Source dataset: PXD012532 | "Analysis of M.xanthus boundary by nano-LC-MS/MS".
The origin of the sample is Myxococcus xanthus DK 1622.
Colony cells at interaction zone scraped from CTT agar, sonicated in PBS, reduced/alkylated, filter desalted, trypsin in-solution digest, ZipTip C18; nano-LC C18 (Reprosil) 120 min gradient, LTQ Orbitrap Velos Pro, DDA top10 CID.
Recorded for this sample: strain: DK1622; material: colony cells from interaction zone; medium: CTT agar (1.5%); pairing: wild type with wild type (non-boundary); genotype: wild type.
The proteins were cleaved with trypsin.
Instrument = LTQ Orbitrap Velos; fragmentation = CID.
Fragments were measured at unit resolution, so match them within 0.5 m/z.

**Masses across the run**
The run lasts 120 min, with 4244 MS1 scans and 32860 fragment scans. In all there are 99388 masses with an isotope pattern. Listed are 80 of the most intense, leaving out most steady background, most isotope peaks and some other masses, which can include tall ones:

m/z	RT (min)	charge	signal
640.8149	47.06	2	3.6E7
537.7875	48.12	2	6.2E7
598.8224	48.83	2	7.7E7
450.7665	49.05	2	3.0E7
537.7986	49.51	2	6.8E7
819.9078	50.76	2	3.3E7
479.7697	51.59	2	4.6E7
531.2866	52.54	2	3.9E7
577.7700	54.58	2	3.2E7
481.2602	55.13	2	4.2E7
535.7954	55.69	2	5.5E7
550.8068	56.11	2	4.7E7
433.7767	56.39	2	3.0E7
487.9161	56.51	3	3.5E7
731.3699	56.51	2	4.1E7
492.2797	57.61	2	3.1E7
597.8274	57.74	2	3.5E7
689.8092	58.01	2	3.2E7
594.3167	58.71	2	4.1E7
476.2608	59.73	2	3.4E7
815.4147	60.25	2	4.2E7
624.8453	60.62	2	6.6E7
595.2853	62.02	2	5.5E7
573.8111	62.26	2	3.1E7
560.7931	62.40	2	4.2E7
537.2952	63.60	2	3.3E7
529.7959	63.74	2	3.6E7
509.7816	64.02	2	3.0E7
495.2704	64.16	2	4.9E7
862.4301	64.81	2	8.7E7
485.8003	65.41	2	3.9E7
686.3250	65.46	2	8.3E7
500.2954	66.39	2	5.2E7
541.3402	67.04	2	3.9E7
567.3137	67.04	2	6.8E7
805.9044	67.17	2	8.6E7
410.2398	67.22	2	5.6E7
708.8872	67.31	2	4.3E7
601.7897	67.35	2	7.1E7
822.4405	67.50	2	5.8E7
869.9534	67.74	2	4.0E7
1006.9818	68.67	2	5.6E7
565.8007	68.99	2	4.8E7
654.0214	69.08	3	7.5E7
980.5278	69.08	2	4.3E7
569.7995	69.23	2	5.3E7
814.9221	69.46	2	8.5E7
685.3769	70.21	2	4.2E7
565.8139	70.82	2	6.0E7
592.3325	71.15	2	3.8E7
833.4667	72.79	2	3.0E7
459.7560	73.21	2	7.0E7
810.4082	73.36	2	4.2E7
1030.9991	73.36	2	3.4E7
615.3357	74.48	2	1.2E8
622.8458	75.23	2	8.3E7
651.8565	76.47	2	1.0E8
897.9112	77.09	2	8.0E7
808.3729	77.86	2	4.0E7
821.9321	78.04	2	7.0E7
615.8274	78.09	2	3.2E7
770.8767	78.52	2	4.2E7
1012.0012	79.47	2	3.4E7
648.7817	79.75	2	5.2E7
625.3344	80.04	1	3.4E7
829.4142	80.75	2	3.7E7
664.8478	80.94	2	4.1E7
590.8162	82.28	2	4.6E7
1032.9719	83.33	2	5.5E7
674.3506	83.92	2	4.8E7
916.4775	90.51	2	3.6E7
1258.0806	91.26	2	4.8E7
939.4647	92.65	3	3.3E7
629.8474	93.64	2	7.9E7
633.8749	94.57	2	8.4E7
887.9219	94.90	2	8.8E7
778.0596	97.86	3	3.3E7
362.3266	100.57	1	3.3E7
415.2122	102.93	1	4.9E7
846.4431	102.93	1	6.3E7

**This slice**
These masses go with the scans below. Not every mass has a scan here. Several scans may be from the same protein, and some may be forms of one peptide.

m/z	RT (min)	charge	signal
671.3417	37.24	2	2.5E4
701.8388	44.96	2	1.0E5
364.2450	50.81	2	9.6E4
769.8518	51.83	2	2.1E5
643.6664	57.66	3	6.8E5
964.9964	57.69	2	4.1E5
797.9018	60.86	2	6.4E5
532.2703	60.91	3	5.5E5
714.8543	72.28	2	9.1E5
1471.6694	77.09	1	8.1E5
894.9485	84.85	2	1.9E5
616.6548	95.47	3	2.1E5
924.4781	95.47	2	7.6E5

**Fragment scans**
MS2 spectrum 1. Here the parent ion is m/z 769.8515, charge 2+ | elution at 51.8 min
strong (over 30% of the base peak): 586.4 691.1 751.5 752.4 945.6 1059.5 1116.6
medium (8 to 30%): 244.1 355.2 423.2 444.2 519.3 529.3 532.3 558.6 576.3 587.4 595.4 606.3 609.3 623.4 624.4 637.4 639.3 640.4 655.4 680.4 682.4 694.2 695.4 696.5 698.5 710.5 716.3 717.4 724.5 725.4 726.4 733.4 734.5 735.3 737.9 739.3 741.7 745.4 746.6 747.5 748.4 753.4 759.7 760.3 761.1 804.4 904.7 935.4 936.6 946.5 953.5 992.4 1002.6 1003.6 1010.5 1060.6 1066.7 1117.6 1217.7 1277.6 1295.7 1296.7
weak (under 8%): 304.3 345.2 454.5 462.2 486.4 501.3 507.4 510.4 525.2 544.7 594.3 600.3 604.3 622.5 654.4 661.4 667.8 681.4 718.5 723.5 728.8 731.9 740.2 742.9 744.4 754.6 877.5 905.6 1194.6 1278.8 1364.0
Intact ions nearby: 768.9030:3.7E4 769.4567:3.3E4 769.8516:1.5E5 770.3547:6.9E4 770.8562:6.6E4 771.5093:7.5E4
Call: GTYTGGGPMMGPSTPK
Conf.: 99%
Protein: Uncharacterized protein (MXAN_7038, Q1CWS2)
Assignments:
| m/z | ion |
|---|---|
| 244.1 | y2 |
| 345.2 | y3 |
| 529.3 | y5 |
| 586.4 | y6 |
| 717.4 | y7 |
| 945.6 | y9 |
| 1002.6 | y10 |
| 1059.5 | y11 |
| 1116.6 | y12 |
| 1217.7 | y13 |
| 609.3 | y13 2+ |
| 691.1 | y14 2+ |
| 423.2 | b4 |
| 594.3 | b7 |
| 953.5 | b10 |
| 1010.5 | b11 |
| 1194.6 | b13 |
| 1295.7 | b14 |
| 600.3 | y13-H2O 2+ |
| 304.3 | b3-H2O |
| 462.2 | b5-H2O |
| 519.3 | b6-H2O |
| 576.3 | b7-H2O |
| 804.4 | b9-H2O |
| 935.4 | b10-H2O |
| 992.4 | b11-H2O |
| 1277.6 | b14-H2O |
| 761.1 | prec-H2O 2+ |
| 587.4 | y6 M+1 |
| 718.5 | y7 M+1 |
| 936.6 | b10-H2O M+1 |
| 946.5 | y9 M+1 |
| 1003.6 | y10 M+1 |
| 1060.6 | y11 M+1 |
| 1117.6 | y12 M+1 |
| 1278.8 | b14-H2O M+1 |
| 1296.7 | b14 M+1 |

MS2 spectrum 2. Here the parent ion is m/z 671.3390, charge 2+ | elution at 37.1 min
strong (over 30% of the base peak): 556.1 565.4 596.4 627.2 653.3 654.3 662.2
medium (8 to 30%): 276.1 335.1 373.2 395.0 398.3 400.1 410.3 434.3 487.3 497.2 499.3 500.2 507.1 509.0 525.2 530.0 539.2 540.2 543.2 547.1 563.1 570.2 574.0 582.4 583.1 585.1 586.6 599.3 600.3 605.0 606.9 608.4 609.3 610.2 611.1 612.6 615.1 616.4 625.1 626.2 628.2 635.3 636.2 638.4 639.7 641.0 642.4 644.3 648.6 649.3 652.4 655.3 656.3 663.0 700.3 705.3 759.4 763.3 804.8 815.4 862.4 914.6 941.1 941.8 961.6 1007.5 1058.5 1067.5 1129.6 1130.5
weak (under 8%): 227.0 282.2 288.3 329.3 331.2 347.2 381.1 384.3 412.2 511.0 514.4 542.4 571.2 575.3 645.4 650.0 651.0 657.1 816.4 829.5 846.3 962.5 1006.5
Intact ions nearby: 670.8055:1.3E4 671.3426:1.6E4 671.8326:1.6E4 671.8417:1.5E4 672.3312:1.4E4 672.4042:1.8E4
Call: SGHVVVAEEGTTR
Conf.: 90%
Protein: 1-deoxy-D-xylulose-5-phosphate synthase (dxs, Q1D3G4)
Assignments:
| m/z | ion |
|---|---|
| 276.1 | y2 |
| 434.3 | y4 |
| 563.1 | y5 |
| 763.3 | y7 |
| 862.4 | y8 |
| 961.6 | y9 |
| 282.2 | b3 |
| 381.1 | b4 |
| 662.2 | prec-H2O 2+ |

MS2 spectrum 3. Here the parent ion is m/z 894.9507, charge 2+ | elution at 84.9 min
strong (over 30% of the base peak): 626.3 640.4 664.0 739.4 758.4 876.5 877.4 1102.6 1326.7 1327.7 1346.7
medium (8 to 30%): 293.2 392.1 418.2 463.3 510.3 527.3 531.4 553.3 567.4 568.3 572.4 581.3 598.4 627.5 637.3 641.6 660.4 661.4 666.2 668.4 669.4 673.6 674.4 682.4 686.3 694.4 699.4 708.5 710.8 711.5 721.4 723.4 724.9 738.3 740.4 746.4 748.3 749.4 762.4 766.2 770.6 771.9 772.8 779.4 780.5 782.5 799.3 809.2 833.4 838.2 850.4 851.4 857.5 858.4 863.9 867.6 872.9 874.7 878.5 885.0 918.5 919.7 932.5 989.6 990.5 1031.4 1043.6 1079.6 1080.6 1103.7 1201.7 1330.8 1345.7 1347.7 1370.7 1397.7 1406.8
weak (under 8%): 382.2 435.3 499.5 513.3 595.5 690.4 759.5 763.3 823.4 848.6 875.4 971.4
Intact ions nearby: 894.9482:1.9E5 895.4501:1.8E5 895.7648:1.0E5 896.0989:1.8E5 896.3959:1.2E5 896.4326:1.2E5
Call: YEVAPGEWVGELNVAR
Conf.: 99%
Protein: Peptidase M14 carboxypeptidase A domain-containing protein (MXAN_5846, Q1D040)
Assignments:
| m/z | ion |
|---|---|
| 572.4 | y5 |
| 758.4 | y7 |
| 857.5 | y8 |
| 1043.6 | y9 |
| 1326.7 | y12 |
| 664.0 | y12 2+ |
| 1397.7 | y13 |
| 699.4 | y13 2+ |
| 293.2 | b2 |
| 392.1 | b3 |
| 463.3 | b4 |
| 746.4 | b7 |
| 932.5 | b8 |
| 1031.4 | b9 |
| 1330.8 | b12 |
| 513.3 | y9-H2O 2+ |
| 690.4 | y13-H2O 2+ |
| 435.3 | a4 |
| 759.5 | y7 M+1 |
| 1327.7 | y12 M+1 |

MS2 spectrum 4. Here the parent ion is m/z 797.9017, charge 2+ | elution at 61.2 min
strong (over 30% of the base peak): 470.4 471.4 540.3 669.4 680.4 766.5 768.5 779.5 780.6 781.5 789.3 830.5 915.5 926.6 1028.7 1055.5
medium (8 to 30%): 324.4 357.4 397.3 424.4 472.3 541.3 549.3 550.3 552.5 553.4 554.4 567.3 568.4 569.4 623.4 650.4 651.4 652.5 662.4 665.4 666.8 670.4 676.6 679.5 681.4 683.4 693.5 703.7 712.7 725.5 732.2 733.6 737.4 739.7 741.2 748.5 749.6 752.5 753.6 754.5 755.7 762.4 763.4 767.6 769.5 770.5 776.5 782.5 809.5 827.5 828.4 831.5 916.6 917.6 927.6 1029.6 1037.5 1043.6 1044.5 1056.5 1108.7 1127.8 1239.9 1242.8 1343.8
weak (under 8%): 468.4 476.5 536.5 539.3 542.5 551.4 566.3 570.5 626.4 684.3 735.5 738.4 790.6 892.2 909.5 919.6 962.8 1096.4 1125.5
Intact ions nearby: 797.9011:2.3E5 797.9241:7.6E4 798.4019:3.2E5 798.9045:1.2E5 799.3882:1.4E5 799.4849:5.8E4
Call: GGHTDVLFVEPNPGR
Conf.: 99%
Protein: Xaa-Pro aminopeptidase (pepP, Q1DAR8)
Assignments:
| m/z | ion |
|---|---|
| 540.3 | y5 |
| 669.4 | y6 |
| 768.5 | y7 |
| 915.5 | y8 |
| 1028.7 | y9 |
| 1127.8 | y10 |
| 1242.8 | y11 |
| 1343.8 | y12 |
| 741.2 | y13 2+ |
| 468.4 | b5 |
| 567.3 | b6 |
| 680.4 | b7 |
| 827.5 | b8 |
| 926.6 | b9 |
| 1055.5 | b10 |
| 651.4 | y6-H2O |
| 549.3 | b6-H2O |
| 662.4 | b7-H2O |
| 809.5 | b8-H2O |
| 909.5 | b9-NH3 |
| 1037.5 | b10-H2O |
| 539.3 | a6 |
| 789.3 | prec-H2O 2+ |
| 541.3 | y5 M+1 |
| 568.4 | b6 M+1 |
| 652.5 | y6-H2O M+1 |
| 670.4 | y6 M+1 |
| 681.4 | b7 M+1 |
| 769.5 | y7 M+1 |
| 828.4 | b8 M+1 |
| 916.6 | y8 M+1 |
| 927.6 | b9 M+1 |
| 1029.6 | y9 M+1 |
| 1056.5 | b10 M+1 |

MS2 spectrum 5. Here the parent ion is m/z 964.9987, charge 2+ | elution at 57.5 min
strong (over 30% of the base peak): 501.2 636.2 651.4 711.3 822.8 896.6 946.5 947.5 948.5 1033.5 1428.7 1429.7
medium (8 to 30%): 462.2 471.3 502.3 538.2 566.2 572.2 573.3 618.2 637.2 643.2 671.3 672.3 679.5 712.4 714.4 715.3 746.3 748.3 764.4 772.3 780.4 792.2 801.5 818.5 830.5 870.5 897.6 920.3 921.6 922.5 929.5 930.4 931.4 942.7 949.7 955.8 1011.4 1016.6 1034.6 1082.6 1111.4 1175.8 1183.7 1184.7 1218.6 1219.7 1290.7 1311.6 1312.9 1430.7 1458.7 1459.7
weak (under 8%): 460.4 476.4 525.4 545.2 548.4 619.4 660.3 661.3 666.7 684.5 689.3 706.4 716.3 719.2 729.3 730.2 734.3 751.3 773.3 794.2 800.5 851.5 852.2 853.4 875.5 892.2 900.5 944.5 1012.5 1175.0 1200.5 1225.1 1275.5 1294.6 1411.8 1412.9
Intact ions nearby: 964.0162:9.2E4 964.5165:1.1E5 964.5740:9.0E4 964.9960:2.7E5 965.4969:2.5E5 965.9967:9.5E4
Call: WVGQFQTADGKPIPQEK
Conf.: 99%
Protein: Uncharacterized protein (MXAN_7038, Q1CWS2)
Assignments:
| m/z | ion |
|---|---|
| 501.2 | y4 |
| 711.3 | y6 |
| 896.6 | y8 |
| 1011.4 | y9 |
| 1082.6 | y10 |
| 1183.7 | y11 |
| 1311.6 | y12 |
| 1458.7 | y13 |
| 822.8 | y15 2+ |
| 471.3 | b4 |
| 618.2 | b5 |
| 746.3 | b6 |
| 1033.5 | b9 |
| 1218.6 | b11 |
| 1428.7 | b13 |
| 1294.6 | y12-NH3 |
| 729.3 | b6-NH3 |
| 900.5 | b8-H2O |
| 1200.5 | b11-H2O |
| 1411.8 | b13-NH3 |
| 502.3 | y4 M+1 |
| 712.4 | y6 M+1 |
| 897.6 | y8 M+1 |
| 1012.5 | y9 M+1 |
| 1034.6 | b9 M+1 |
| 1184.7 | y11 M+1 |
| 1219.7 | b11 M+1 |
| 1412.9 | b13-NH3 M+1 |
| 1429.7 | b13 M+1 |
| 1459.7 | y13 M+1 |

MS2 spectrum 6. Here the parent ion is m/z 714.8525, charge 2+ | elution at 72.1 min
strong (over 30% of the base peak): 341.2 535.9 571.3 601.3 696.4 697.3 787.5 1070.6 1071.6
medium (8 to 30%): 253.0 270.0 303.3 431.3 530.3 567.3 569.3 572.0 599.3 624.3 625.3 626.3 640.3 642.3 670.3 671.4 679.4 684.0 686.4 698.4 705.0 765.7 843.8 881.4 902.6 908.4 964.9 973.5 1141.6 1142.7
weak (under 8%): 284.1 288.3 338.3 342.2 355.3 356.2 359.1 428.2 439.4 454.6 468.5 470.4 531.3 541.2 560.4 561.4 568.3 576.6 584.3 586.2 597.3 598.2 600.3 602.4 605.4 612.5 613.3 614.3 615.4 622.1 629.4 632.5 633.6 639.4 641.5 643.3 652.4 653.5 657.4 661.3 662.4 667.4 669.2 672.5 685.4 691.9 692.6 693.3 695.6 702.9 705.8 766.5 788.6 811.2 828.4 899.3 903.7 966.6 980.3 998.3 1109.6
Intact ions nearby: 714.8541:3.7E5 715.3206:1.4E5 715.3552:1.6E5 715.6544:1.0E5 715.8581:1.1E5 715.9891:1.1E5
Call: WTAPADWAVQGAR
Conf.: 99%
Protein: Uncharacterized protein (MXAN_7038, Q1CWS2)
Assignments:
| m/z | ion |
|---|---|
| 303.3 | y3 |
| 431.3 | y4 |
| 530.3 | y5 |
| 601.3 | y6 |
| 787.5 | y7 |
| 902.6 | y8 |
| 973.5 | y9 |
| 1070.6 | y10 |
| 535.9 | y10 2+ |
| 1141.6 | y11 |
| 571.3 | y11 2+ |
| 288.3 | b2 |
| 359.1 | b3 |
| 642.3 | b6 |
| 828.4 | b7 |
| 341.2 | b3-H2O |
| 624.3 | b6-H2O |
| 881.4 | b8-H2O |
| 1109.6 | b10-NH3 |
| 428.2 | a4 |
| 614.3 | a6 |
| 531.3 | y5 M+1 |
| 602.4 | y6 M+1 |
| 643.3 | b6 M+1 |
| 788.6 | y7 M+1 |
| 903.7 | y8 M+1 |
| 1071.6 | y10 M+1 |
| 1142.7 | y11 M+1 |

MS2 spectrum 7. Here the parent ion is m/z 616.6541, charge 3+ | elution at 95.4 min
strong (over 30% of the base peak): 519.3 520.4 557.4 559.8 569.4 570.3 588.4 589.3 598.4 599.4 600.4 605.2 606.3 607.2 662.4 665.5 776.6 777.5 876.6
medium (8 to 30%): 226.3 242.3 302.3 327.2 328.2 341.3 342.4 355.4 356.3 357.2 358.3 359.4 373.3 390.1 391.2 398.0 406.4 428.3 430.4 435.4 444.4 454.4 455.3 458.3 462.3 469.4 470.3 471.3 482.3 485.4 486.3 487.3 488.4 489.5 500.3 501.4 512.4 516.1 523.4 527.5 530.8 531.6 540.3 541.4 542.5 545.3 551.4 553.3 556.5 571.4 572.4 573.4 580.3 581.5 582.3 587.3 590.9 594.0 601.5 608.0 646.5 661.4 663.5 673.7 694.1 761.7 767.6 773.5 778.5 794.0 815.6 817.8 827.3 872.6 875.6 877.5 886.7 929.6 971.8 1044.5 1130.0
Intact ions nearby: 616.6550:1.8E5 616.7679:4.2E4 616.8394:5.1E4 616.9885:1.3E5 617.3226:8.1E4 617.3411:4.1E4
Call: SLNELPAFLSGLSGAESR
Conf.: 99%
Protein: Xaa-Pro aminopeptidase (pepP, Q1DAR8)
Assignments:
| m/z | ion |
|---|---|
| 391.2 | y3 |
| 462.3 | y4 |
| 519.3 | y5 |
| 776.6 | y8 |
| 646.5 | y13 2+ |
| 767.6 | y15 2+ |
| 557.4 | b5 |
| 665.5 | b13 2+ |
| 794.0 | b16 2+ |
| 694.1 | b14 2+ or y14-H2O 2+ |

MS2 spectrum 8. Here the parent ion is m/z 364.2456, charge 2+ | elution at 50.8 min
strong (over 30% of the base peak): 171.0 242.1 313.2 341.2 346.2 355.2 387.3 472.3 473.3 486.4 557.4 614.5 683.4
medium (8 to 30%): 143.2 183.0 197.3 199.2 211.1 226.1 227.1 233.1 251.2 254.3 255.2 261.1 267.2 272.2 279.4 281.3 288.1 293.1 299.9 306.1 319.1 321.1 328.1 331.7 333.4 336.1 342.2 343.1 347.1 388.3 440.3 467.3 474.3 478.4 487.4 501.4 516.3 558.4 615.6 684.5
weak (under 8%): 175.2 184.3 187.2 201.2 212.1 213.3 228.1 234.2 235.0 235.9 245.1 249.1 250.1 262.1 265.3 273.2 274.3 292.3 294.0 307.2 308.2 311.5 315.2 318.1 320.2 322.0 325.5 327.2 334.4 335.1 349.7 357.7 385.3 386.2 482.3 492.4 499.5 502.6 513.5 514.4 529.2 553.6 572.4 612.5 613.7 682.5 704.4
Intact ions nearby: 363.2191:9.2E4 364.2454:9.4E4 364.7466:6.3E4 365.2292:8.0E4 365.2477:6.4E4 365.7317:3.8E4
Call: LGAVVLR
Conf.: 90%
Protein: Outer membrane protein beta-barrel domain-containing protein (MXAN_7032, Q1CWS8)
Assignments:
| m/z | ion |
|---|---|
| 175.2 | y1 |
| 288.1 | y2 |
| 387.3 | y3 |
| 486.4 | y4 |
| 557.4 | y5 |
| 279.4 | y5 2+ |
| 614.5 | y6 |
| 171.0 | b2 |
| 242.1 | b3 |
| 341.2 | b4 |
| 440.3 | b5 |
| 143.2 | a2 |
| 355.2 | prec-H2O 2+ |
| 388.3 | y3 M+1 |
| 487.4 | y4 M+1 |
| 558.4 | y5 M+1 |
| 615.6 | y6 M+1 |

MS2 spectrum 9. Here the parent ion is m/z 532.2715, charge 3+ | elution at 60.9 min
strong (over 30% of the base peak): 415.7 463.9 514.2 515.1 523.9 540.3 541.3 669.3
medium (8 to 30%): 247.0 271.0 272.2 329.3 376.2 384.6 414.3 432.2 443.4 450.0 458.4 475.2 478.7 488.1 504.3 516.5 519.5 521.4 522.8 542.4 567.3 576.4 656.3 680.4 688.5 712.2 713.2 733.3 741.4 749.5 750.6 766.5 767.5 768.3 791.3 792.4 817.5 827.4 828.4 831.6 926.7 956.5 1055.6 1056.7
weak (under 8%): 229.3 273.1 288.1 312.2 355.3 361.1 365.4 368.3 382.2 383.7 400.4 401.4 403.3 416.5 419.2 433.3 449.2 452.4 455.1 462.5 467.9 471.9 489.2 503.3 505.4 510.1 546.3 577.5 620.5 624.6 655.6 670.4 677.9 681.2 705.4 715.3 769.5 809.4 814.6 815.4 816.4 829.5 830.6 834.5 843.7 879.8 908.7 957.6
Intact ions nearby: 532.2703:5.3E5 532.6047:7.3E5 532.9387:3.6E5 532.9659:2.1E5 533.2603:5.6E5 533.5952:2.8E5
Same neutral mass as scan 4, at another charge and at about the same time. Recurring here: that scan's b6, b7, b8, b9, b10, y5, y6 and y7.
Call: GGHTDVLFVEPNPGR
Conf.: 99%
Protein: Xaa-Pro aminopeptidase (pepP, Q1DAR8)
Assignments:
| m/z | ion |
|---|---|
| 329.3 | y3 |
| 443.4 | y4 |
| 540.3 | y5 |
| 669.3 | y6 |
| 768.3 | y7 |
| 384.6 | y7 2+ |
| 458.4 | y8 2+ |
| 515.1 | y9 2+ |
| 567.3 | b6 |
| 680.4 | b7 |
| 827.4 | b8 |
| 414.3 | b8 2+ |
| 926.7 | b9 |
| 463.9 | b9 2+ |
| 1055.6 | b10 |
| 519.5 | b10-H2O 2+ |
| 541.3 | y5 M+1 |
| 670.4 | y6 M+1 |
| 828.4 | b8 M+1 |

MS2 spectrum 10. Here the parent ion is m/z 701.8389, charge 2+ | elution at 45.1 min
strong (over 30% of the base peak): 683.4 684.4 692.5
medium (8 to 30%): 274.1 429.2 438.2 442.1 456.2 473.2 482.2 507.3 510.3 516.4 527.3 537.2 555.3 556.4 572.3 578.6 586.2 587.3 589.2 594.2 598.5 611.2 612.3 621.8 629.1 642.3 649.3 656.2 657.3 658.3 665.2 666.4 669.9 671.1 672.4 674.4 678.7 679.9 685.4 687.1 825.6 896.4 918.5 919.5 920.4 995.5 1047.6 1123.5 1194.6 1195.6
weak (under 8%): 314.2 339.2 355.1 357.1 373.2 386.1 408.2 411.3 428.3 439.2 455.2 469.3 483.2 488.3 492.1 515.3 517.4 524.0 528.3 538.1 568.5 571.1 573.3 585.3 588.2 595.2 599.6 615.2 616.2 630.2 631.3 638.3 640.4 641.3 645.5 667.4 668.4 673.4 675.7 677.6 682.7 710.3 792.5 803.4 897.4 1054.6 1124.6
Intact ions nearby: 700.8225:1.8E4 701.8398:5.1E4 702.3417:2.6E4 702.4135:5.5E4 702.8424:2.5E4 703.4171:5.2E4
Call: AHAQVADVSEYGR
Conf.: 99%
Protein: Peptidase M14 carboxypeptidase A domain-containing protein (MXAN_5846, Q1D040)
Assignments:
| m/z | ion |
|---|---|
| 611.2 | y5 |
| 710.3 | y6 |
| 896.4 | y8 |
| 995.5 | y9 |
| 1123.5 | y10 |
| 1194.6 | y11 |
| 666.4 | y12 2+ |
| 408.2 | b4 |
| 507.3 | b5 |
| 792.5 | b8 |
| 594.2 | y5-NH3 |
| 692.5 | prec-H2O 2+ |
| 897.4 | y8 M+1 |
| 1124.6 | y10 M+1 |
| 1195.6 | y11 M+1 |

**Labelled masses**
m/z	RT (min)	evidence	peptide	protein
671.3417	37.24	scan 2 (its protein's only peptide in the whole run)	SGHVVVAEEGTTR	dxs (rests on one peptide)
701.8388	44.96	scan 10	AHAQVADVSEYGR	Peptidase M14 carboxypeptidase A domain-containing protein (Q1D040)
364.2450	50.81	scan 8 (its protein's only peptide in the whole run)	LGAVVLR	Outer membrane protein beta-barrel domain-containing protein (Q1CWS8) (rests on one peptide)
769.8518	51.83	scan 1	GTYTGGGPMMGPSTPK	Uncharacterized protein (Q1CWS2)
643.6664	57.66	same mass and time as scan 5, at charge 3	WVGQFQTADGKPIPQEK	Uncharacterized protein (Q1CWS2)
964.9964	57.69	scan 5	WVGQFQTADGKPIPQEK	Uncharacterized protein (Q1CWS2)
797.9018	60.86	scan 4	GGHTDVLFVEPNPGR	pepP
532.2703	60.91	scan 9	GGHTDVLFVEPNPGR	pepP
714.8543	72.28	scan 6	WTAPADWAVQGAR	Uncharacterized protein (Q1CWS2)
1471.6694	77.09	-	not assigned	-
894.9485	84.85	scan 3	YEVAPGEWVGELNVAR	Peptidase M14 carboxypeptidase A domain-containing protein (Q1D040)
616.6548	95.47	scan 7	SLNELPAFLSGLSGAESR	pepP
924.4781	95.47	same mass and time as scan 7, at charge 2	SLNELPAFLSGLSGAESR	pepP

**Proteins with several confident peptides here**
- Scans 1, 5 and 6: 3 peptides of Uncharacterized protein (MXAN_7038, Q1CWS2). These scans cover residues 81-93, 134-150 and 170-185 of its 230 residues.
- Scans 3 and 10: 2 peptides of Peptidase M14 carboxypeptidase A domain-containing protein (MXAN_5846, Q1D040). These scans cover residues 12-24 and 111-126 of its 265 residues.
- Scans 4, 7 and 9: 2 peptides of Xaa-Pro aminopeptidase (pepP, Q1DAR8). These scans cover residues 134-148 and 184-201 of its 516 residues.